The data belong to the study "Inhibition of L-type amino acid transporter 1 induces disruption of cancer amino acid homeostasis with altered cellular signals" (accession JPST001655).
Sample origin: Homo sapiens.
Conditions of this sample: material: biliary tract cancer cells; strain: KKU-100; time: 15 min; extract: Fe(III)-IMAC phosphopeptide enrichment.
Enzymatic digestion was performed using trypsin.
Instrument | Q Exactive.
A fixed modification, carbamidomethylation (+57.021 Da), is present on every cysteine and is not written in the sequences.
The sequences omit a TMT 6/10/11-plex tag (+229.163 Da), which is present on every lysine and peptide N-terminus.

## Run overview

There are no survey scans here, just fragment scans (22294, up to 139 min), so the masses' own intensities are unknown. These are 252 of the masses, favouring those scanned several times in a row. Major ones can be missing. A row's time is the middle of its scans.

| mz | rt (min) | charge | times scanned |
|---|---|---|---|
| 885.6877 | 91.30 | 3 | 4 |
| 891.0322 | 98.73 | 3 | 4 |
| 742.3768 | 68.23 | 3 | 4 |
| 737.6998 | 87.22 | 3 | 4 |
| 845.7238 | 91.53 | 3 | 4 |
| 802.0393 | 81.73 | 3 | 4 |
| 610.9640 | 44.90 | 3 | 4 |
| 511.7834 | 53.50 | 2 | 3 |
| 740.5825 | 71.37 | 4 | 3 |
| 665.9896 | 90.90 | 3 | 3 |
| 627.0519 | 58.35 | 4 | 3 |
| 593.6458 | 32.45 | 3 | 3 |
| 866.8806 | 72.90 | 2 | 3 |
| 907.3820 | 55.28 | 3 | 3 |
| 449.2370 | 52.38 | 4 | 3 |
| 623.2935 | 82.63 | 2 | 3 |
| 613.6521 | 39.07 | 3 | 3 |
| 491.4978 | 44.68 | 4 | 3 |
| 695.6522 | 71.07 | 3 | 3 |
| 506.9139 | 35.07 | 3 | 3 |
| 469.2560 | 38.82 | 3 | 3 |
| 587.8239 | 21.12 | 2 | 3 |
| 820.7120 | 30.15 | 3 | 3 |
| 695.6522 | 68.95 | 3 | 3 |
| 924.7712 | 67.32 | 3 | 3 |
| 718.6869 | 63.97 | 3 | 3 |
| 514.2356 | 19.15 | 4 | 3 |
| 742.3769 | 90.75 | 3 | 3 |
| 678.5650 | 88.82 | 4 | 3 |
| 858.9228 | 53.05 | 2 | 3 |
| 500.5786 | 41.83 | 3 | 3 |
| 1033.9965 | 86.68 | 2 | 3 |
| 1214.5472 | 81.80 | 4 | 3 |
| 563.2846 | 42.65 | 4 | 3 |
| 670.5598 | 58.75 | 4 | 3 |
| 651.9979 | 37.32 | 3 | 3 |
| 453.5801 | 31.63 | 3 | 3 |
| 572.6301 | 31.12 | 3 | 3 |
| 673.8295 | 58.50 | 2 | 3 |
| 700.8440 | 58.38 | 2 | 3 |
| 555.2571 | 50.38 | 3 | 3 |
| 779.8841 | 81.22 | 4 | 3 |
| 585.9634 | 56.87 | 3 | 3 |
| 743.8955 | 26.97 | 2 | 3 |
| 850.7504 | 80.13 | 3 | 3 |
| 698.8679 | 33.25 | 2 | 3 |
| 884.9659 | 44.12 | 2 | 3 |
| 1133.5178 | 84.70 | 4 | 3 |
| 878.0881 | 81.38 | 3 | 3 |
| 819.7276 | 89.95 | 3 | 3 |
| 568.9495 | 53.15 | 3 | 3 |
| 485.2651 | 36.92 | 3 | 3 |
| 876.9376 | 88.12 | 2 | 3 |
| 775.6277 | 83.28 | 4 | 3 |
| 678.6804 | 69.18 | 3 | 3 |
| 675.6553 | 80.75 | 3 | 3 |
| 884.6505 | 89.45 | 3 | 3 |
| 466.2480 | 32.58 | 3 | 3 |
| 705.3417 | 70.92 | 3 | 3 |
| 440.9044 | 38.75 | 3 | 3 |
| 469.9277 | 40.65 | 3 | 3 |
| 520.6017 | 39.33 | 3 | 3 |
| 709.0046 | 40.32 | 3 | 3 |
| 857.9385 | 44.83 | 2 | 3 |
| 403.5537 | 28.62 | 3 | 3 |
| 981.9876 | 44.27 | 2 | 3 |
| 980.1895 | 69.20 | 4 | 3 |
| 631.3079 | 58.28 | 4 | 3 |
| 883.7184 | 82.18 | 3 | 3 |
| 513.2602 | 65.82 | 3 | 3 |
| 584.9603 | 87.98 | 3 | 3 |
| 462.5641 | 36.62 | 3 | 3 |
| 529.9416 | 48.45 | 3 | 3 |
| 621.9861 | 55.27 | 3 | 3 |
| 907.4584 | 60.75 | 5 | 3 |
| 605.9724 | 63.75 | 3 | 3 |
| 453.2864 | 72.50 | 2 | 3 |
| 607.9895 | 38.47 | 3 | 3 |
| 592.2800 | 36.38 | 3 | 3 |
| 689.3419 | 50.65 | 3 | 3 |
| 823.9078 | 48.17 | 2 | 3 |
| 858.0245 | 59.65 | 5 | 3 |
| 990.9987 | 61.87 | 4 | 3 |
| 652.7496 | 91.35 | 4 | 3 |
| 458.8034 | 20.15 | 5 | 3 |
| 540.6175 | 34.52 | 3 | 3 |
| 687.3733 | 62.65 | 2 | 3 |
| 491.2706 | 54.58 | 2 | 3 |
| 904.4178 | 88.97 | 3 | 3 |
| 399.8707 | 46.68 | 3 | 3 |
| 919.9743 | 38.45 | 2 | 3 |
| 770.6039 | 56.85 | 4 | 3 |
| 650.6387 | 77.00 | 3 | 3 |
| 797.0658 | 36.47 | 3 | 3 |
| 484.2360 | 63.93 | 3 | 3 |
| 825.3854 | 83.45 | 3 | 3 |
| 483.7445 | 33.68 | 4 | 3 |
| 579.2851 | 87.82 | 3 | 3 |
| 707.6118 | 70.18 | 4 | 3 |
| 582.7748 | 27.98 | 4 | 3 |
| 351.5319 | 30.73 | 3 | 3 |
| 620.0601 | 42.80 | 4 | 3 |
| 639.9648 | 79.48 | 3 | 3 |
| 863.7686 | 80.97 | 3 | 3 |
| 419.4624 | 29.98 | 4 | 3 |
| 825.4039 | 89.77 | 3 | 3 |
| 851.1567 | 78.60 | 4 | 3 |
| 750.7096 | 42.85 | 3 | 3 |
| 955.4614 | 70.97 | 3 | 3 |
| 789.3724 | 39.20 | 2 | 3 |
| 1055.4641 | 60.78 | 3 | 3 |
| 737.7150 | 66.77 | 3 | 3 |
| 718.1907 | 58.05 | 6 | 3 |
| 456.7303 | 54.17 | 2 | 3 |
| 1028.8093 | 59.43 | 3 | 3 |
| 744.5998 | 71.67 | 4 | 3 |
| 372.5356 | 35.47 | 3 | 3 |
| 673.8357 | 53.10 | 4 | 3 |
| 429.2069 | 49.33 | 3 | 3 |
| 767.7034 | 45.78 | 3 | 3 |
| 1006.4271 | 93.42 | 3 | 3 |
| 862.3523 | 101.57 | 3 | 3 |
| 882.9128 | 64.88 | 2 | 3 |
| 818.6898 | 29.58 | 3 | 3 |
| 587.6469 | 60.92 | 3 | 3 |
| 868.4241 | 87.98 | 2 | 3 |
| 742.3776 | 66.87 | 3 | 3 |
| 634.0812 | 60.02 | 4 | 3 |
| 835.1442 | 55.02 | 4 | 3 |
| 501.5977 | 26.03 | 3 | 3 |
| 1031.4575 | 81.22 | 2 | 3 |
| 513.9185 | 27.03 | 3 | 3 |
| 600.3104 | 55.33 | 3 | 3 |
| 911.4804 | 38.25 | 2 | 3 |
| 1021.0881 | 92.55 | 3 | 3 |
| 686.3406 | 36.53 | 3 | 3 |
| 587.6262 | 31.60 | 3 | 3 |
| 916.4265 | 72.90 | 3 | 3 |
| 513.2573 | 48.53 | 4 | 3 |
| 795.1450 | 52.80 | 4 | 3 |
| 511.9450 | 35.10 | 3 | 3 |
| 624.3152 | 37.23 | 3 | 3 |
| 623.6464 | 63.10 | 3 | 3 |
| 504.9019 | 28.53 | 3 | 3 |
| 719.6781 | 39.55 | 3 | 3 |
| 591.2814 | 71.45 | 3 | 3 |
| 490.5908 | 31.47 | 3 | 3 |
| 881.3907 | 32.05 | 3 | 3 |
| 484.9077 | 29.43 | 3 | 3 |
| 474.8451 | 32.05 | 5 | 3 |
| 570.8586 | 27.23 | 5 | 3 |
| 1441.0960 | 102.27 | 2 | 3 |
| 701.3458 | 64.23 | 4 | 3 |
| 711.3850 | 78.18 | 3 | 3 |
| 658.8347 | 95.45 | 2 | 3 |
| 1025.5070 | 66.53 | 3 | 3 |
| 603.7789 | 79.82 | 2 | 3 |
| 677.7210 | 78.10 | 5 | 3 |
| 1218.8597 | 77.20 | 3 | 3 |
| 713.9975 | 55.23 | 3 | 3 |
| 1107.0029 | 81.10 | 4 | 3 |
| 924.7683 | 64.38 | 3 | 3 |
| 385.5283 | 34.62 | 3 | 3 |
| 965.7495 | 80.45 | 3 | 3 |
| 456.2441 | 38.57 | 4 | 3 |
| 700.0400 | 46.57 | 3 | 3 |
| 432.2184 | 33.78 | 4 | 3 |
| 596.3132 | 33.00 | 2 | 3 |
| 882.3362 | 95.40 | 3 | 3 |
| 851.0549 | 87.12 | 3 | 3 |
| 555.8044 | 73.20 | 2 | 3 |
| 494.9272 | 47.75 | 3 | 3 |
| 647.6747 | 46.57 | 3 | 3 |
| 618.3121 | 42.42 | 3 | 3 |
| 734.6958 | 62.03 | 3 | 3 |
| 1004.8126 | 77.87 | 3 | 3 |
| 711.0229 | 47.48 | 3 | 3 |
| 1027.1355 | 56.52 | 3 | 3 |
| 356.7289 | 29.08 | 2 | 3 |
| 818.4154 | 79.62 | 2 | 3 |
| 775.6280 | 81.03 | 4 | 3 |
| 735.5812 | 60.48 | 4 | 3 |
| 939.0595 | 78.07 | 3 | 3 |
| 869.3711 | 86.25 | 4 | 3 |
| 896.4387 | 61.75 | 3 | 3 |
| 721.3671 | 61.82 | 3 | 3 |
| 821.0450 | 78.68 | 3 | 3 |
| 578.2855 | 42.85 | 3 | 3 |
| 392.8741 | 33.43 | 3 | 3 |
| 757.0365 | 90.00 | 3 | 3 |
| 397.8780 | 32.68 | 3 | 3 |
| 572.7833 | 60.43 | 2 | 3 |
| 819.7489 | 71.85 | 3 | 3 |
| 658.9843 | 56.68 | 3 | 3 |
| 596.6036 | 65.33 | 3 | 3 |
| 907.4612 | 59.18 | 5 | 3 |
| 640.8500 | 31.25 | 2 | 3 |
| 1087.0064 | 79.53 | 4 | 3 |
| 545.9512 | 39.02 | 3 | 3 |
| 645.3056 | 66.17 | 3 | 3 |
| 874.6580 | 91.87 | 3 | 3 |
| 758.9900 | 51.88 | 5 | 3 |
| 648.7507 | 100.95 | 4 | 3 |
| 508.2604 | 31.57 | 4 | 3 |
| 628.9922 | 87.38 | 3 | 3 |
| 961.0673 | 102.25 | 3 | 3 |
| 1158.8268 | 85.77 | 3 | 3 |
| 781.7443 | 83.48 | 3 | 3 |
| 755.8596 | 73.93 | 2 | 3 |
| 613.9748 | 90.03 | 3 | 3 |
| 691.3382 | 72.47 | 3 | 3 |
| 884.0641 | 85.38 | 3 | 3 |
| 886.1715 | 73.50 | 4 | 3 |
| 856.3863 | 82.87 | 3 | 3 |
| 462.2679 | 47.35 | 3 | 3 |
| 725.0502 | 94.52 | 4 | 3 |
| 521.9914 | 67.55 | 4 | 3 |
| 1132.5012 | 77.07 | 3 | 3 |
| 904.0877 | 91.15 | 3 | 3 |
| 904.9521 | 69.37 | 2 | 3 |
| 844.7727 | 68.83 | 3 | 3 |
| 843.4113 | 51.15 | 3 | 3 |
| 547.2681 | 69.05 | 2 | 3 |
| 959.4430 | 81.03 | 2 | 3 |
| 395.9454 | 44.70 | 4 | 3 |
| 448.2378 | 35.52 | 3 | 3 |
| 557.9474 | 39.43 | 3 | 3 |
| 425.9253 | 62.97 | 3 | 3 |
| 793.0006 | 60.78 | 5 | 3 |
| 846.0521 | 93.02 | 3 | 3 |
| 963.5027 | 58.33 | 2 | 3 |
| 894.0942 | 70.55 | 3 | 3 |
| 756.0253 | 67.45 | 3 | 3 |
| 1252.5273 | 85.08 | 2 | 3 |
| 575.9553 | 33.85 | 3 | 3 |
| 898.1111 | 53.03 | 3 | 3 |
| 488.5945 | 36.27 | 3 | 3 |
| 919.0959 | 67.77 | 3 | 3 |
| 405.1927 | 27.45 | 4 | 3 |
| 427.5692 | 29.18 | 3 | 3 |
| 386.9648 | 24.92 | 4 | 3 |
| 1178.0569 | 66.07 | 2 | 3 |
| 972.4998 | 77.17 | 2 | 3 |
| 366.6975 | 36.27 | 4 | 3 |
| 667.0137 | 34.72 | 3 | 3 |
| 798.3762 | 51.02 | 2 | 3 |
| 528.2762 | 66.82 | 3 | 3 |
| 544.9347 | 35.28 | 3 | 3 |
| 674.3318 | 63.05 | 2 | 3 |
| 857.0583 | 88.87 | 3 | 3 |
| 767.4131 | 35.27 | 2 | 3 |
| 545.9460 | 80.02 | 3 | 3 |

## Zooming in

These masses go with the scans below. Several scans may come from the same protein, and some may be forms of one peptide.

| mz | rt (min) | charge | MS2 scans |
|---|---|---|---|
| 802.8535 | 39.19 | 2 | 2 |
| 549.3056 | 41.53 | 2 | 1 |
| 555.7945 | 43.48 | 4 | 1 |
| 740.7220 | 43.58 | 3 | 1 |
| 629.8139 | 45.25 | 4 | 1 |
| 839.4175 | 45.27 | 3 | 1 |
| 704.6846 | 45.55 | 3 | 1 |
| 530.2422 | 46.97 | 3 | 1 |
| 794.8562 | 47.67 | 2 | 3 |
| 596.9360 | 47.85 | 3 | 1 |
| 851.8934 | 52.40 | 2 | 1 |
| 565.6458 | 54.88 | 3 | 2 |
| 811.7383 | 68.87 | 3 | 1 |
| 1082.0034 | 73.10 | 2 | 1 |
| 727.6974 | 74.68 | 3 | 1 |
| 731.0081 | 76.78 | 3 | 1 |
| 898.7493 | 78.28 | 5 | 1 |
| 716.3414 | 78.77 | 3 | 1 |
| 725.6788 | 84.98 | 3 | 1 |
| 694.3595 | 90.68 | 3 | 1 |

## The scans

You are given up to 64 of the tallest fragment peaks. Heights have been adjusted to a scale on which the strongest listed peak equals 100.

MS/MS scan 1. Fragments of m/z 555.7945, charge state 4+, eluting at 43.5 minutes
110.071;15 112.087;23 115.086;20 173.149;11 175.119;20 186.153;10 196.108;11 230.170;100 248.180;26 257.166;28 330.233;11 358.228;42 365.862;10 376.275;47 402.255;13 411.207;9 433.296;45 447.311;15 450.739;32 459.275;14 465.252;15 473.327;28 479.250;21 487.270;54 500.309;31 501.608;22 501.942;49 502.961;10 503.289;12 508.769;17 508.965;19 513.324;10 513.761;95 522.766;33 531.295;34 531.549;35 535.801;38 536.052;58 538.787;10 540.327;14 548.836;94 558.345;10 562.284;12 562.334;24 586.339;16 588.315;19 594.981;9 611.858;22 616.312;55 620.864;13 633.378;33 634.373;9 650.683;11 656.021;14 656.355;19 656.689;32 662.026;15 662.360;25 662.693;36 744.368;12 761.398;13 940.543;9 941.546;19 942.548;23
Matched peaks: y1+ +K 376.275, y2+ +G 433.296, y3+ +E 562.334, y4+ +A 633.378, y7++ +PLR 500.309, y8++ +P 548.836, b1+ +Q 358.228, b2+ +E 487.270, b3+ +E 616.312, b4+ +Q 744.368, b5++ +R 450.739, b6++ +G 479.250, y8-NH3++ 540.327, y10-H3PO4++ 611.858, b7-H3PO4++ 513.761, b8-H3PO4++ 562.284, a1+ 330.233, a2+ 459.275, a3+ 588.315, precursor-H3PO4++++ 531.295, immonium R-NH3 112.087, cleaved tag 230.170, precursor-H3PO4++++ isotope 531.549
First choice: QEEQRGS(+79.97)PPLRAEGK
How sure: 99%
Protein: Ganglioside-induced differentiation-associated protein 1 (GDAP1, Q8TB36)

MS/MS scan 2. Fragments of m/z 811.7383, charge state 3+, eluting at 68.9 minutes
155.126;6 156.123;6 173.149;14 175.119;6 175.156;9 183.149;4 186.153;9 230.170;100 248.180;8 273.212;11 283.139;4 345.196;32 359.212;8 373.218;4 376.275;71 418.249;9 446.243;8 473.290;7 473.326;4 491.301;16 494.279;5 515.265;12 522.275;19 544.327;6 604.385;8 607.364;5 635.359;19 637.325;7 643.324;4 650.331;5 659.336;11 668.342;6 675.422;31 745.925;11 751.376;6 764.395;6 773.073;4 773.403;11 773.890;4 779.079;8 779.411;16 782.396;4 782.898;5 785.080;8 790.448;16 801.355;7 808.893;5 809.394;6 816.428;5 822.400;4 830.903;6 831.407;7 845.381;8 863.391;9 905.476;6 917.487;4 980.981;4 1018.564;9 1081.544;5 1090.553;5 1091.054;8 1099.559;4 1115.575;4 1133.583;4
Matched peaks: y1+ +K 376.275, y2+ +D 491.301, y3+ +L 604.385, y4+ +A 675.422, y5+ +D 790.448, y6+ +D 905.476, y7+ +L 1018.564, y8+ +D 1133.583, y9++ +K 745.925, b1+ +D 345.196, b2+ +T 446.243, y2-H2O+ 473.290, y8-H2O+ 1115.575, b3-H3PO4+ 515.265, b4-H3PO4+ 643.324, b6-H3PO4+ 845.381, b8-H3PO4++ 659.336, b11-H3PO4++ 830.903, a2+ 418.249, precursor-H3PO4+++ 779.079, cleaved tag 230.170, precursor-H3PO4+++ isotope 779.411, b11-H3PO4++ isotope 831.407
First choice: DTS(+79.97)QSDKDLDDALDK
How sure: 75%
Not ruled out: DTSQS(+79.97)DKDLDDALDK, 20%
The fragments leave the site open.
Protein: Isoform 5 of Calpastatin (CAST, P20810-5) (or a close relative)

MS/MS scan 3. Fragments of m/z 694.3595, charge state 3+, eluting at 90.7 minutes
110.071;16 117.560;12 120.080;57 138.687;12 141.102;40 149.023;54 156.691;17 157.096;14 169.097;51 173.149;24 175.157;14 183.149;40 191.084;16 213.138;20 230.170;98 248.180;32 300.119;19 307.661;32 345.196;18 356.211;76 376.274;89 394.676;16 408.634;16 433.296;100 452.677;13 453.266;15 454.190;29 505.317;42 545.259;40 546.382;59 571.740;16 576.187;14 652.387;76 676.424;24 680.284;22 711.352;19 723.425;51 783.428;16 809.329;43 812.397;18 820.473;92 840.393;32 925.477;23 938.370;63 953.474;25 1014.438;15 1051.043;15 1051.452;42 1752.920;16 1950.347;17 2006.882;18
Matched peaks: y1+ +K 376.274, y2+ +E 505.317, y3+ +F 652.387, y4+ +A 723.425, y5+ +P 820.473, b2+ +GS(+79.97) 454.190, b4+ +PE 680.284, b5+ +E 809.329, b6+ +E 938.370, b7+ +L 1051.452, b2-H3PO4+ 356.211, b3-H3PO4+ 453.266, b5-H3PO4+ 711.352, b6-H3PO4+ 840.393, b7-H3PO4+ 953.474, internal PA-CO 141.102, internal PA 169.097, immonium F 120.080, cleaved tag 230.170
First choice: GS(+79.97)PEEELPLPAFEK
How sure: 99%
Protein: Tight junction-associated protein 1 (TJAP1, Q5JTD0)

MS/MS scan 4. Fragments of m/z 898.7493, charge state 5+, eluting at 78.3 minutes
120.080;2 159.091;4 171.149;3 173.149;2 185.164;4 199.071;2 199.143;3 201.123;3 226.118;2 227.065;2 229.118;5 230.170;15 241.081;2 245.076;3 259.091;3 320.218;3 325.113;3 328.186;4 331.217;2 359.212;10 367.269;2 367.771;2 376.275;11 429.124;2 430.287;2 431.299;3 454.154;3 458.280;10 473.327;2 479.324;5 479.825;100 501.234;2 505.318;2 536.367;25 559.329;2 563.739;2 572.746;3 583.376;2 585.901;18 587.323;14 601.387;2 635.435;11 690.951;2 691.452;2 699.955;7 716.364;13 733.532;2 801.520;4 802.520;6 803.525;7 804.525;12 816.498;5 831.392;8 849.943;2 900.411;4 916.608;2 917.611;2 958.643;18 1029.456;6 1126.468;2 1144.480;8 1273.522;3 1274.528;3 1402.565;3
Matched peaks: no assignments
First choice: unassigned

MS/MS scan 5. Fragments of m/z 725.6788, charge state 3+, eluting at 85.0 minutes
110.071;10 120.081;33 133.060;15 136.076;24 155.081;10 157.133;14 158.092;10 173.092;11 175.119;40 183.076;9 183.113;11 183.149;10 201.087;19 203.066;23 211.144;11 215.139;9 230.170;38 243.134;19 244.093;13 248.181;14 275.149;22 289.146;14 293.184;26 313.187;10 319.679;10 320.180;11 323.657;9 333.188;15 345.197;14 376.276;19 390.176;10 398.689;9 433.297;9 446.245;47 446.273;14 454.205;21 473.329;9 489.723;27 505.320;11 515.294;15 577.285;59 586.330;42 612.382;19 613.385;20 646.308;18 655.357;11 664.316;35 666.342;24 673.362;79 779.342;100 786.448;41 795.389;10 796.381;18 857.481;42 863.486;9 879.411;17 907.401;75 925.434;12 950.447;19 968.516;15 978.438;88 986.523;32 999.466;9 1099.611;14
Matched peaks: y1+ +R 175.119, y3+ +GT 333.188, y4+ +L 446.273, b1+ +D 345.197, b2+ +T 446.245, b3+ +M 577.285, b4+ +S 664.316, b5+ +D 779.342, b6+ +Q 907.401, b7+ +A 978.438, y1-NH3+ 158.092, y5-H3PO4+ 515.294, y6-H3PO4+ 586.330, y7-H3PO4+ 673.362, y8-H3PO4+ 786.448, y9-H3PO4+ 857.481, y10-H3PO4+ 986.523, y11-H3PO4+ 1099.611, b4-H2O+ 646.308, a6+ 879.411, a7+ 950.447, internal EA-CO 173.092, internal EA-H2O 183.076, internal EA 201.087, internal SD 203.066, internal LE-CO 215.139, internal LE 243.134, internal DQ 244.093, internal QAL 313.187, cleaved tag 230.170
First choice: DTMSDQALEALSAS(+79.97)LGTR
How sure: 99%
Protein: Isoform 5 of Calpastatin (CAST, P20810-5) (or a close relative)

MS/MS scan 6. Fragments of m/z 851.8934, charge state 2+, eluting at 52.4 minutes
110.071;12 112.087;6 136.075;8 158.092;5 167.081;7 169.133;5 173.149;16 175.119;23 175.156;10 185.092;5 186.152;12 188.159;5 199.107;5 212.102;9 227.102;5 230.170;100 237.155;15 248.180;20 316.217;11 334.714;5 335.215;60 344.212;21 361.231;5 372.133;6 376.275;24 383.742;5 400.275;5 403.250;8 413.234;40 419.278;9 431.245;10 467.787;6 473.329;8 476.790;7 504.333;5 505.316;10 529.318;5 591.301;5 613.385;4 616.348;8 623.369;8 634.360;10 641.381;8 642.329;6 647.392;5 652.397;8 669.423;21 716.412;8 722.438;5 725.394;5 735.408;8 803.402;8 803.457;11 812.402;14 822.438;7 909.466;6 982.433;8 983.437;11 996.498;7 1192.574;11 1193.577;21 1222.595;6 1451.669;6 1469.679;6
Matched peaks: y1+ +R 175.119, y8+ 982.433, y10+ +PL 1192.574, b1+ +N 344.212, y1-NH3+ 158.092, b2-H3PO4+ 413.234, b4-H3PO4+ 623.369, a1+ 316.217, immonium R-NH3 112.087, immonium Y 136.075, cleaved tag 230.170
First choice: NS(+79.97)PLPNCTYATR
How sure: 80%
Not ruled out: something else, 20%
Protein: Tight junction-associated protein 1 (TJAP1, Q5JTD0), if the peptide is right

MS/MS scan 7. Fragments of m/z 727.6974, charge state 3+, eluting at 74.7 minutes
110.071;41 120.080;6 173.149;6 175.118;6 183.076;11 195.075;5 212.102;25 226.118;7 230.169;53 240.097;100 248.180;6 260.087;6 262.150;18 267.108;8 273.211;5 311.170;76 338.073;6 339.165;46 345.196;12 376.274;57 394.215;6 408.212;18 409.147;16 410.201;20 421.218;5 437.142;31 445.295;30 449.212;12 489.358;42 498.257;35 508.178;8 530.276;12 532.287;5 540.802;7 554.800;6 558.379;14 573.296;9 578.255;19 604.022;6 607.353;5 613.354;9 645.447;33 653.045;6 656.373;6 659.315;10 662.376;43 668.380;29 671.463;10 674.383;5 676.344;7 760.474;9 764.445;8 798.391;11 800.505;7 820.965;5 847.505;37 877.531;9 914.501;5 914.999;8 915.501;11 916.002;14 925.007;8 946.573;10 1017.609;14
Matched peaks: b1+ +D 345.196, b3+ +GQ 530.276, b4+ +E 659.315, b5++ +R 408.212, y5-H3PO4+ 764.445, y6-H3PO4+ 877.531, b5-NH3+ 798.391, b7-H3PO4++ 498.257, b8-H3PO4++ 554.800, immonium F 120.080, cleaved tag 230.169
First choice: DGQERPT(+79.97)ILKS(+79.97)TAF
How sure: 50%
Not ruled out: DGQERPT(+79.97)ILKST(+79.97)AF, 35%
The fragments leave the site open.
Protein: Organic cation/carnitine transporter 2 (SLC22A5, O76082)

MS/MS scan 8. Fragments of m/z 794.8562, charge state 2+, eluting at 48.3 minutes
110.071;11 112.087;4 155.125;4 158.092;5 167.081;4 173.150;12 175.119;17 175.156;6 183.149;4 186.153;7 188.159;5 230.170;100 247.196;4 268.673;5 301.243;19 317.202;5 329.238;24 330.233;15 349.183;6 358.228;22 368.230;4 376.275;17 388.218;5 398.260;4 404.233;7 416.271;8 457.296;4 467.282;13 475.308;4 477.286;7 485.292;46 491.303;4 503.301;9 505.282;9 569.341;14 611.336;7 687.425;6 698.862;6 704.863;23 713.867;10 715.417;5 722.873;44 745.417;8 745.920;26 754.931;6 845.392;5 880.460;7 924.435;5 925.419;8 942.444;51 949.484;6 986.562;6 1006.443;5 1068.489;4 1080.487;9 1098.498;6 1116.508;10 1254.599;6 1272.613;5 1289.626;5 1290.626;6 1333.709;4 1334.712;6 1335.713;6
Matched peaks: y1+ +R 175.119, y3+ +SS 349.183, y9+ 1006.443, b1+ +V 329.238, b2+ +S 416.271, y1-NH3+ 158.092, y8-CH4SO+ 845.392, y9-CH4SO+ 942.444, b2-H2O+ 398.260, b3-H3PO4+ 485.292, a1+ 301.243, immonium R-NH3 112.087, cleaved tag 230.170
First choice: VSS(+79.97)PPNAM(+15.99)MSSR
How sure: 90%
Protein: Nuclear receptor coactivator 3 (NCOA3, Q9Y6Q9)

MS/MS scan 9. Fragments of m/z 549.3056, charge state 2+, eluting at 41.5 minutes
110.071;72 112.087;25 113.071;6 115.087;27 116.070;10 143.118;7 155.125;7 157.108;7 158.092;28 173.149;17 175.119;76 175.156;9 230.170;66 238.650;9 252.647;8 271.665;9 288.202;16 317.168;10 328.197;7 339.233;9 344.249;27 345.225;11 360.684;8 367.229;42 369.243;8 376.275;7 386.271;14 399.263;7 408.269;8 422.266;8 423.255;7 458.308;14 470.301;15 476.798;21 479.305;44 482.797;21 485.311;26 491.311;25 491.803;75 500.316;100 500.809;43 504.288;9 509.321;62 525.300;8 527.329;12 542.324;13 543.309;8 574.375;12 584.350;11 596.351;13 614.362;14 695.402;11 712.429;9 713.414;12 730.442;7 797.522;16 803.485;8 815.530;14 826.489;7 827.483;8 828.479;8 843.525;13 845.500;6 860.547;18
Matched peaks: y1+ +R 175.119, y2+ +L 288.202, y3+ +G 345.225, y4+ +I 458.308, b1+ +R 386.271, y1-H2O+ 157.108, y1-NH3+ 158.092, y3-NH3+ 328.197, y5-H3PO4+ 527.329, y6-H3PO4+ 614.362, b3-H3PO4+ 542.324, b5-H3PO4+ 712.429, precursor-H3PO4++ 500.316, immonium R-NH3 112.087, cleaved tag 230.170
First choice: RSS(+79.97)IGLR
How sure: 95%
Protein: Cell division cycle-associated 7-like protein (CDCA7L, Q96GN5)

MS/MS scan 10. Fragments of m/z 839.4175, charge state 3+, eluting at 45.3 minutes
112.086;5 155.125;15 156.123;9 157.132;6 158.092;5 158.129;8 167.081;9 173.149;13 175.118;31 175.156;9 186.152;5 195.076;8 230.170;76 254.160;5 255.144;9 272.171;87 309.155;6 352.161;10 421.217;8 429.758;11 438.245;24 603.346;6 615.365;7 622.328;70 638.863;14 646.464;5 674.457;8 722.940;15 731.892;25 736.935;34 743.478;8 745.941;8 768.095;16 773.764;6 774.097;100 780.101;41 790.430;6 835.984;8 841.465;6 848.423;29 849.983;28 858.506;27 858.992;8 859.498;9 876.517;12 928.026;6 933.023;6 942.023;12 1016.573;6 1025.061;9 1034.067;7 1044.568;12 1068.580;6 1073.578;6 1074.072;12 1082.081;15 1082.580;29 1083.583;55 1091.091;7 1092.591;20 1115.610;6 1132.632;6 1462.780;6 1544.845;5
Matched peaks: y1+ +R 175.118, y2+ +P 272.171, b2+ +SK 674.457, b3+ +S(+79.97) 841.465, y1-NH3+ 158.092, y2-H2O+ 254.160, y2-NH3+ 255.144, y4-H3PO4+ 438.245, y6-H3PO4+ 622.328, y8-H3PO4+ 848.423, y9-H3PO4++ 603.346, y10-H3PO4++ 638.863, y12-H3PO4+ 1462.780, y12-H3PO4++ 731.892, b3-H3PO4+ 743.478, b4-H3PO4+ 858.506, b4-H3PO4++ 429.758, b6-H3PO4+ 1044.568, b7-H3PO4+ 1115.610, b8-H3PO4++ 736.935, b10-H3PO4++ 849.983, b12-H3PO4++ 942.023, b14-H3PO4++ 1074.072, a2+ 646.464, internal GEAK 615.365, immonium R-NH3 112.086, cleaved tag 230.170
First choice: SKS(+79.97)DGEAKPEPSPS(+79.97)PR
How sure: 85%
Not ruled out: S(+79.97)KSDGEAKPEPSPS(+79.97)PR, 10%
The fragments leave the site open.
Protein: DNA (cytosine-5)-methyltransferase 1 (DNMT1, P26358)

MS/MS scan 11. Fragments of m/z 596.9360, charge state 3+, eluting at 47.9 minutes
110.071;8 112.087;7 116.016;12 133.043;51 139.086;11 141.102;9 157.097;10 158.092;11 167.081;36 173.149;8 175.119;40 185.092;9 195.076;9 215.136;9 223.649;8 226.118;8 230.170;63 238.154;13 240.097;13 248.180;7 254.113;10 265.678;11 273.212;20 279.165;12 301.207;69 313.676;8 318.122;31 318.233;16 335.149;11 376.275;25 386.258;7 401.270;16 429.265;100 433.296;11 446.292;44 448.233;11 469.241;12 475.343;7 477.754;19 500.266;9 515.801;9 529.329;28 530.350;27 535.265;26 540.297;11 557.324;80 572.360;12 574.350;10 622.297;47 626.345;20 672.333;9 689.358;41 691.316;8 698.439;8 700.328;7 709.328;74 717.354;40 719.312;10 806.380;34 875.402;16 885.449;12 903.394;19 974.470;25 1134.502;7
Matched peaks: y1+ +R 175.119, y2+ +C 335.149, y3+ +L 448.233, y4+ +S 535.265, y5+ +S 622.297, y6+ +S 709.328, y7+ +P 806.380, b1+ +A 301.207, b2+ +Q 429.265, b3+ +Q 557.324, b4+ +C 717.354, y1-NH3+ 158.092, y2-NH3+ 318.122, y6-H2O+ 691.316, y8-H3PO4+ 875.402, y9-H3PO4+ 974.470, y10-H3PO4+ 1134.502, b3-NH3+ 540.297, b4-NH3+ 700.328, b6-H3PO4+ 885.449, a1+ 273.212, a2+ 401.270, a3+ 529.329, a4+ 689.358, internal PS-CO 157.097, internal PS-H2O 167.081, internal PS 185.092, immonium R-NH3 112.087, immonium C(cam) 133.043, cleaved tag 230.170
First choice: AQQCVS(+79.97)PSSSLCR
How sure: 99%
Protein: Zinc finger protein 507 (ZNF507, Q8TCN5)

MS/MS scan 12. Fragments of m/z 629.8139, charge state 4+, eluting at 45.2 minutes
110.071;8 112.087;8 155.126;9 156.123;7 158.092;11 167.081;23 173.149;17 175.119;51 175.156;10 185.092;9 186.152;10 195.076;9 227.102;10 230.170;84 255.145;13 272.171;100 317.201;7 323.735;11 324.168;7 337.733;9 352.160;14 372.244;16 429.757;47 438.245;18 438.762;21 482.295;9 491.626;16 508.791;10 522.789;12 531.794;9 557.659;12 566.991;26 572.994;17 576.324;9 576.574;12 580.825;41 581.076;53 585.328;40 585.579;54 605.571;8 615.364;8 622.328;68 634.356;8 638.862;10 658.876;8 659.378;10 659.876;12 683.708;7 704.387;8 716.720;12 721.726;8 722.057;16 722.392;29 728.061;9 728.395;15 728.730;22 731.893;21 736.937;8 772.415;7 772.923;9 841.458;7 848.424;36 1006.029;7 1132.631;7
The same neutral mass as scan 10, at another charge and at about the same time. The peaks in common include that scan's b3+, y1+ and y2+.
Matched peaks: y1+ +R 175.119, y2+ +P 272.171, b1+ +S 317.201, b2++ +K 337.733, b3+ +S(+79.97) 841.458, y1-NH3+ 158.092, y2-NH3+ 255.145, y4-H3PO4+ 438.245, y6-H3PO4+ 622.328, y8-H3PO4+ 848.424, y10-H3PO4++ 638.862, y12-H3PO4++ 731.893, b3-H3PO4++ 372.244, b4-H3PO4++ 429.757, b6-H3PO4++ 522.789, b8-H3PO4++ 736.937, internal GEAK 615.364, immonium R-NH3 112.087, cleaved tag 230.170
First choice: SKS(+79.97)DGEAKPEPSPS(+79.97)PR
How sure: 90%
Not ruled out: SKS(+79.97)DGEAKPEPS(+79.97)PSPR, 10%
The fragments leave the site open.
Protein: DNA (cytosine-5)-methyltransferase 1 (DNMT1, P26358)

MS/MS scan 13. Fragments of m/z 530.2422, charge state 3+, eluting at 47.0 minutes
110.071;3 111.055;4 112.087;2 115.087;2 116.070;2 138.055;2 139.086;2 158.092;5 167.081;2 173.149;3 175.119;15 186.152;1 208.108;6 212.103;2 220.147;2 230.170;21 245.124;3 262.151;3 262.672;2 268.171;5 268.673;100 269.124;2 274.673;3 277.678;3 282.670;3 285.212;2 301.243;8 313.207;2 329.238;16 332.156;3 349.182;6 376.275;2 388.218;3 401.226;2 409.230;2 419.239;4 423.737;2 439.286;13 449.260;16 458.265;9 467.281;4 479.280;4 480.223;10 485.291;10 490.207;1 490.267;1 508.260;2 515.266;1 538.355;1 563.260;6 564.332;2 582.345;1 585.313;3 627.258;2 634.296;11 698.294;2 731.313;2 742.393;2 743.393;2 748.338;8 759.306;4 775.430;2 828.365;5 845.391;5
Same neutral mass as scan 8, in a different charge state. The peaks in common include scan 8's b1+, y1+ and y3+.
Matched peaks: y1+ +R 175.119, y2+ +S 262.151, y3+ +S 349.182, y4+ +M 480.223, y5+ +M(+15.99) 627.258, y6+ +A 698.294, b1+ +V 329.238, y1-NH3+ 158.092, y2-NH3+ 245.124, y3-NH3+ 332.156, y5-CH4SO+ 563.260, y6-CH4SO+ 634.296, y7-CH4SO+ 748.338, y8-CH4SO+ 845.391, b3-H3PO4+ 485.291, b4-H3PO4+ 582.345, a1+ 301.243, immonium R-NH3 112.087, cleaved tag 230.170
First choice: VSS(+79.97)PPNAM(+15.99)MSSR
How sure: 85%
Not ruled out: VS(+79.97)SPPNAM(+15.99)MSSR, 10%
The fragments leave the site open.
Protein: Nuclear receptor coactivator 3 (NCOA3, Q9Y6Q9)

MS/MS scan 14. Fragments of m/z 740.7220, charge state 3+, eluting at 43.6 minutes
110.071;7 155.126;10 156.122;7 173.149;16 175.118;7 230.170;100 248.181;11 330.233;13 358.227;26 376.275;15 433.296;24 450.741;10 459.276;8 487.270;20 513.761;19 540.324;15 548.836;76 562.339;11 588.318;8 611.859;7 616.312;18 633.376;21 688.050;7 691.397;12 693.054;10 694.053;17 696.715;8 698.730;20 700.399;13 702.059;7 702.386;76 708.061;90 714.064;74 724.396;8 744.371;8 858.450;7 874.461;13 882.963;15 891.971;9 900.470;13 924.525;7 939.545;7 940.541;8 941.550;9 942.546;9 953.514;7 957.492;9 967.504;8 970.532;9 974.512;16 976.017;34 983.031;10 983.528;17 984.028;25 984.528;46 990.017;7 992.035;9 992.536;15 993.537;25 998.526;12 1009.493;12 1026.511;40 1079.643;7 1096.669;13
Same neutral mass as scan 1, at another charge and at about the same time. Recurring here: scan 1's b3+, b4+, b5++, y1+, y2+, y3+, y4+ and y8++.
Matched peaks: y1+ +K 376.275, y2+ +G 433.296, y3+ +E 562.339, y4+ +A 633.376, y8+ 1096.669, y8++ 548.836, b1+ +Q 358.227, b2+ +E 487.270, b3+ +E 616.312, b4+ +Q 744.371, b5+ +R 900.470, b5++ 450.741, b6+ +G 957.492, y8-NH3+ 1079.643, y8-NH3++ 540.324, y10-H3PO4++ 611.859, b7-H3PO4+ 1026.511, b7-H3PO4++ 513.761, a1+ 330.233, a2+ 459.276, a3+ 588.318, precursor-H3PO4+++ 708.061, cleaved tag 230.170
First choice: QEEQRGS(+79.97)PPLRAEGK
How sure: 99%
Protein: Ganglioside-induced differentiation-associated protein 1 (GDAP1, Q8TB36)

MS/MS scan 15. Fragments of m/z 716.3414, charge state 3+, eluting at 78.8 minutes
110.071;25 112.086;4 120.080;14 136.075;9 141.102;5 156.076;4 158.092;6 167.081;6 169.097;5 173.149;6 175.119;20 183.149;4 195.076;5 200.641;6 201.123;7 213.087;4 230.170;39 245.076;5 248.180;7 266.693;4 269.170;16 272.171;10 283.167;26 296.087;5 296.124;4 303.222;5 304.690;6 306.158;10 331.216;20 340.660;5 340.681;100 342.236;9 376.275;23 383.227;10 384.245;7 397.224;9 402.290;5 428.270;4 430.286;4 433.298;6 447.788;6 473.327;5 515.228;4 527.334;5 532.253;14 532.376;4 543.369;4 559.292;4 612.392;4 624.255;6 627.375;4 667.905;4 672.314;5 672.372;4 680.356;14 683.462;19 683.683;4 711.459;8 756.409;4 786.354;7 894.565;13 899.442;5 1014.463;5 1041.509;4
Matched peaks: y1+ +R 175.119, y2+ +M 306.158, y4+ +PE 532.253, b1+ +T 331.216, b2+ +P 428.270, b3++ +H 283.167, b4+ +D 680.356, b4++ 340.681, b5++ +I 397.224, y1-NH3+ 158.092, y4-NH3+ 515.228, y6-H3PO4+ 672.314, y7-H3PO4+ 786.354, y8-H3PO4+ 899.442, y9-H3PO4+ 1014.463, a1+ 303.222, precursor-H3PO4+++ 683.683, internal ED 245.076, immonium H 110.071, immonium R-NH3 112.086, cleaved tag 230.170
First choice: TPHDILEDINAS(+79.97)PEMR
How sure: 99%
Protein: Nuclear receptor coactivator 3 (NCOA3, Q9Y6Q9)

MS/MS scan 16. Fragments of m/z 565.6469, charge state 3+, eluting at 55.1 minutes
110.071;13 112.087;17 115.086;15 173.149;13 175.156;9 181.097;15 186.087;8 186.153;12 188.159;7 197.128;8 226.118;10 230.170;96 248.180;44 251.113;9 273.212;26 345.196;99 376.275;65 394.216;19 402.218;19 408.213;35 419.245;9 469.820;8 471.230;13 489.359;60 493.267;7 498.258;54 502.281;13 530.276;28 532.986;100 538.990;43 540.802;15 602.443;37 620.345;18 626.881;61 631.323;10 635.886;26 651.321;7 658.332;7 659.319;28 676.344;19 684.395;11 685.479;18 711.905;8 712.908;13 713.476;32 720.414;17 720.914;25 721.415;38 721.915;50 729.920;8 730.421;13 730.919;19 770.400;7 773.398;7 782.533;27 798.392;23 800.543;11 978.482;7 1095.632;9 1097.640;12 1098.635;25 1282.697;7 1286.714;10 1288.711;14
Matched peaks: y1+ +K 376.275, y2+ +L 489.359, y3+ +I 602.443, b1+ +D 345.196, b2+ +G 402.218, b3+ +Q 530.276, b4+ +E 659.319, b5++ +R 408.213, y4-H3PO4+ 685.479, y5-H3PO4+ 782.533, y6-H3PO4++ 469.820, y9-H3PO4++ 626.881, b5-NH3+ 798.392, b7-H3PO4++ 498.258, b9-H2O++ 651.321, a3+ 502.281, a4+ 631.323, precursor-H3PO4+++ 532.986, internal GQ 186.087, internal GQER 471.230, immonium R-NH3 112.087, cleaved tag 230.170
First choice: DGQERPT(+79.97)ILK
How sure: 99%
Protein: Organic cation/carnitine transporter 2 (SLC22A5, O76082)

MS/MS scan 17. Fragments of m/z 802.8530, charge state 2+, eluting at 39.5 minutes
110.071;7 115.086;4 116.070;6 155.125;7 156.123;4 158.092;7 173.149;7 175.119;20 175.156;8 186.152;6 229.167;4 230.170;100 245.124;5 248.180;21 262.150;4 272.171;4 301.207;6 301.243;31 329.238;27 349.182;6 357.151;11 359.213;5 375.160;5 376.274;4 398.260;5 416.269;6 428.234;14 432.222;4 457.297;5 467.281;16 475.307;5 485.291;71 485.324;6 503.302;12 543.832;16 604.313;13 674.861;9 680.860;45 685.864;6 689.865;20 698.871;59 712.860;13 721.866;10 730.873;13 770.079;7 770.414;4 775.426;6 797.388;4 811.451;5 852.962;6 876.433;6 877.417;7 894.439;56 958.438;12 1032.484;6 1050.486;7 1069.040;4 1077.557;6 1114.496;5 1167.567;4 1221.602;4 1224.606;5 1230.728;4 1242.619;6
Compared with scan 13, this peptide measures about 15.99 Da heavier. The peaks in common include that scan's b1+, y1+, y2+ and y3+.
Matched peaks: y1+ +R 175.119, y2+ +S 262.150, y3+ +S 349.182, b1+ +V 329.238, b2+ +S 416.269, y1-NH3+ 158.092, y2-NH3+ 245.124, y4-CH4SO+ 432.222, y9-CH4SO+ 958.438, b2-H2O+ 398.260, b3-H3PO4+ 485.291, a1+ 301.243, cleaved tag 230.170
First choice: VSS(+79.97)PPNAM(+15.99)M(+15.99)SSR
How sure: 55%
Not ruled out: VSSPPNAM(+15.99)M(+15.99)S(+79.97)SR, 35%
The fragments leave the site open.
Protein: Nuclear receptor coactivator 3 (NCOA3, Q9Y6Q9)

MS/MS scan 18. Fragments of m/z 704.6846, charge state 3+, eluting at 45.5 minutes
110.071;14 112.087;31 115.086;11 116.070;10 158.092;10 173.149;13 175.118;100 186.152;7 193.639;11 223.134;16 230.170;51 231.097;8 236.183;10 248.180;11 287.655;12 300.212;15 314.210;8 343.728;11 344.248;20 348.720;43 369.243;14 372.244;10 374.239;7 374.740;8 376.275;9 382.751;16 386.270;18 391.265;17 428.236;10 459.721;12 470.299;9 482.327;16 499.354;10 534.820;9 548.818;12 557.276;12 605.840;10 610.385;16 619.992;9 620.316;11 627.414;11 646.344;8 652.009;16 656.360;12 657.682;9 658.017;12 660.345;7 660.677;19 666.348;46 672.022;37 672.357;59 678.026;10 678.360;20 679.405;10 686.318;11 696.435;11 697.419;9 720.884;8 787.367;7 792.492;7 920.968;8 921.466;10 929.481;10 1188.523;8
Matched peaks: y1+ +R 175.118, y3++ +NR 223.134, y4++ +E 287.655, y7++ +NTE 459.721, b1+ +R 386.270, b1++ 193.639, b2+ +L 499.354, b3+ +Q 627.414, b3++ 314.210, y1-NH3+ 158.092, y3-NH3+ 428.236, y4-NH3+ 557.276, y5-NH3+ 686.318, y6-NH3+ 787.367, y10-NH3+ 1188.523, b2-NH3+ 482.327, b3-NH3+ 610.385, b4-H3PO4+ 696.435, b4-H3PO4++ 348.720, b8-H3PO4++ 548.818, b9-H3PO4++ 605.840, b10-H3PO4++ 656.360, b11-H3PO4++ 720.884, precursor-H3PO4+++ 672.022, internal TE 231.097, immonium R-NH3 112.087, cleaved tag 230.170, precursor-H3PO4+++ isotope 672.357
First choice: RLQS(+79.97)IGTENTEENRR
How sure: 95%
Protein: Fructose-bisphosphate aldolase A (ALDOA, P04075)

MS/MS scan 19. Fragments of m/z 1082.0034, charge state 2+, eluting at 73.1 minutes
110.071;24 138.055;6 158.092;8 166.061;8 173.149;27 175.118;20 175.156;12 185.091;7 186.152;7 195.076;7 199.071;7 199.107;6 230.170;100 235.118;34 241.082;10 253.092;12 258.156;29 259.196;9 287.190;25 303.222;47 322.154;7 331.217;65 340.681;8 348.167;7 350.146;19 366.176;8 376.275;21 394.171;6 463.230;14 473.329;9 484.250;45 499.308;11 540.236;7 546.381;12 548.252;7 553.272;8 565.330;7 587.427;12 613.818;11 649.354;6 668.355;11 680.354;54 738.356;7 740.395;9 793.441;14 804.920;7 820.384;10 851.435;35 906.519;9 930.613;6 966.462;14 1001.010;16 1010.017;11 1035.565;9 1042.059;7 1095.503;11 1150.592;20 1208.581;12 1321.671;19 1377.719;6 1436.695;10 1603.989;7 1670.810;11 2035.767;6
Against scan 15, this peptide measures about 15.99 Da heavier. Shared peaks include scan 15's b1+, b4+ and y1+. Moved by the same mass: that scan's y2+ to 322.154, y4+ to 548.252.
Matched peaks: y1+ +R 175.118, y2+ +M(+15.99) 322.154, y4+ +PE 548.252, b1+ +T 331.217, b3+ +PH 565.330, b4+ +D 680.354, b5+ +I 793.441, b6+ +L 906.519, b7+ +E 1035.565, b8+ +D 1150.592, b10+ +IN 1377.719, y1-NH3+ 158.092, y2-CH4SO+ 258.156, y4-CH4SO+ 484.250, a1+ 303.222, internal PHD 350.146, internal HDI 366.176, internal PHDI 463.230, immonium H 110.071, cleaved tag 230.170
First choice: TPHDILEDINAS(+79.97)PEM(+15.99)R
How sure: 99%
Protein: Nuclear receptor coactivator 3 (NCOA3, Q9Y6Q9)

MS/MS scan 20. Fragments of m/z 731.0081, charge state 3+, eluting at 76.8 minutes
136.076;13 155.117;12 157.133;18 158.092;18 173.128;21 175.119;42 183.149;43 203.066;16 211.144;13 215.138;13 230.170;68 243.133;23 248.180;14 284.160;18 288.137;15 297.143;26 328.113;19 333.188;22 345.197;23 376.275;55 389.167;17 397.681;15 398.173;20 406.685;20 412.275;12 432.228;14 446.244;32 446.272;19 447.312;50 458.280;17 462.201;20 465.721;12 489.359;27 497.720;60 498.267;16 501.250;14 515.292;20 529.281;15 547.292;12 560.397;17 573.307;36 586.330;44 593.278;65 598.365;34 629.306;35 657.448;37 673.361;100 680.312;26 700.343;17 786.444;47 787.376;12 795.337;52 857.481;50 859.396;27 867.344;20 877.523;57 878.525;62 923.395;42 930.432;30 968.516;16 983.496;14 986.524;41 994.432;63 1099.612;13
Against scan 5, this peptide measures about 15.99 Da heavier. Shared peaks include that scan's b1+, b2+, y1+, y3+ and y4+. Shifted by that mass: that scan's b3+ to 593.278, b4+ to 680.312, b5+ to 795.337, b6+ to 923.395, b7+ to 994.432.
Matched peaks: y1+ +R 175.119, y3+ +GT 333.188, y4+ +L 446.272, b1+ +D 345.197, b2+ +T 446.244, b3+ +M(+15.99) 593.278, b4+ +S 680.312, b5+ +D 795.337, b6+ +Q 923.395, b7+ +A 994.432, y1-NH3+ 158.092, y5-H3PO4+ 515.292, y6-H3PO4+ 586.330, y7-H3PO4+ 673.361, y8-H3PO4+ 786.444, y9-H3PO4+ 857.481, y10-H3PO4+ 986.524, y11-H3PO4+ 1099.612, b3-CH4SO+ 529.281, b6-CH4SO+ 859.396, b7-CH4SO+ 930.432, cleaved tag 230.170
First choice: DTM(+15.99)SDQALEALSAS(+79.97)LGTR
How sure: 98%
Protein: Isoform 5 of Calpastatin (CAST, P20810-5) (or a close relative)

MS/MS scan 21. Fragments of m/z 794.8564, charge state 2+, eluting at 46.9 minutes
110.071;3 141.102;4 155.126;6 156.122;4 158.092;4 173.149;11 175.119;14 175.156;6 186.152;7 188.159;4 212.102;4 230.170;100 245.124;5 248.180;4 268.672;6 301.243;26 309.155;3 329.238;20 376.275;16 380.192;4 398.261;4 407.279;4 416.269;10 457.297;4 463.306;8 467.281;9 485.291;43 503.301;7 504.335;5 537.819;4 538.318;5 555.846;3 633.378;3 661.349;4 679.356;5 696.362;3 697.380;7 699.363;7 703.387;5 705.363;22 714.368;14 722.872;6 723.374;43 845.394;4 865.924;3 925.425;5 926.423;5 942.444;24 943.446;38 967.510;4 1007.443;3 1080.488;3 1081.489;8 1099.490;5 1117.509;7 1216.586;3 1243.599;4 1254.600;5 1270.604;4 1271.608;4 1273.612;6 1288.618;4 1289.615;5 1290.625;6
Matched peaks: y1+ +R 175.119, b1+ +V 329.238, b2+ +S 416.269, b3+ +S 503.301, y1-NH3+ 158.092, y2-NH3+ 245.124, b2-H2O+ 398.261, b3-H2O+ 485.291, a1+ 301.243, internal PPN 309.155, internal PPNA 380.192, cleaved tag 230.170
First choice: VSSPPNAM(+15.99)MS(+79.97)SR
How sure: 40%
Not ruled out: VSS(+79.97)PPNAM(+15.99)MSSR, 25%; VSSPPNAM(+15.99)MSS(+79.97)R, 10%; VSS(+79.97)PPNAMM(+15.99)SSR, 10%
The fragments leave the site open.
Protein: Nuclear receptor coactivator 3 (NCOA3, Q9Y6Q9)

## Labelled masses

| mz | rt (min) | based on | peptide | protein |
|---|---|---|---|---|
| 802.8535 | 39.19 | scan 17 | VSS(+79.97)PPNAM(+15.99)M(+15.99)SSR (site uncertain) | NCOA3 |
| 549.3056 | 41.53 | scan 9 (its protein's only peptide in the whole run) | RSS(+79.97)IGLR | CDCA7L (rests on one peptide) |
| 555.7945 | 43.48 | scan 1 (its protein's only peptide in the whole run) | QEEQRGS(+79.97)PPLRAEGK | GDAP1 (rests on one peptide) |
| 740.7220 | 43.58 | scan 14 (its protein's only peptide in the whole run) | QEEQRGS(+79.97)PPLRAEGK | GDAP1 (rests on one peptide) |
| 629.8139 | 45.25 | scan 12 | SKS(+79.97)DGEAKPEPSPS(+79.97)PR (site uncertain) | DNMT1 |
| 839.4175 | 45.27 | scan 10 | SKS(+79.97)DGEAKPEPSPS(+79.97)PR (site uncertain) | DNMT1 |
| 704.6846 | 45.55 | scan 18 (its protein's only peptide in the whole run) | RLQS(+79.97)IGTENTEENRR | ALDOA (rests on one peptide) |
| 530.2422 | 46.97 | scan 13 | VSS(+79.97)PPNAM(+15.99)MSSR (site uncertain) | NCOA3 |
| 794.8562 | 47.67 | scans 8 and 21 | VSS(+79.97)PPNAM(+15.99)MSSR | NCOA3 |
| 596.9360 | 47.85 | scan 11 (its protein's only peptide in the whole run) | AQQCVS(+79.97)PSSSLCR | ZNF507 (rests on one peptide) |
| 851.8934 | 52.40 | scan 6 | NS(+79.97)PLPNCTYATR (uncertain) | TJAP1, if the peptide is right |
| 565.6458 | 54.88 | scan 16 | DGQERPT(+79.97)ILK | SLC22A5 |
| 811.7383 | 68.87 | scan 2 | DTS(+79.97)QSDKDLDDALDK (site uncertain) | CAST (or a close relative) |
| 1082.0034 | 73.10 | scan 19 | TPHDILEDINAS(+79.97)PEM(+15.99)R | NCOA3 |
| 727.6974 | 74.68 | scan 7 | DGQERPT(+79.97)ILKS(+79.97)TAF (site uncertain) | SLC22A5 |
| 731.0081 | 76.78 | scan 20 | DTM(+15.99)SDQALEALSAS(+79.97)LGTR | CAST (or a close relative) |
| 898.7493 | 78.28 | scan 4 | unknown | - |
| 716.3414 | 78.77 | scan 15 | TPHDILEDINAS(+79.97)PEMR | NCOA3 |
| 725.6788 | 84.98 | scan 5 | DTMSDQALEALSAS(+79.97)LGTR | CAST (or a close relative) |
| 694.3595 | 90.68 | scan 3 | GS(+79.97)PEEELPLPAFEK | TJAP1 |

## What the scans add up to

- Scans 2, 5 and 20: 2 peptides of Isoform 5 of Calpastatin (CAST, P20810-5). These scans cover residues 332-349 and 607-621 of its 756 residues. Each could also come from a close relative.
- Scans 7 and 16: 2 peptides of Organic cation/carnitine transporter 2 (SLC22A5, O76082). These scans cover residues 544-557 of its 557 residues.
- Scans 8, 13, 15, 17, 19 and 21: 2 peptides of Nuclear receptor coactivator 3 (NCOA3, Q9Y6Q9). These scans cover residues 203-218 and 1328-1339 of its 1424 residues.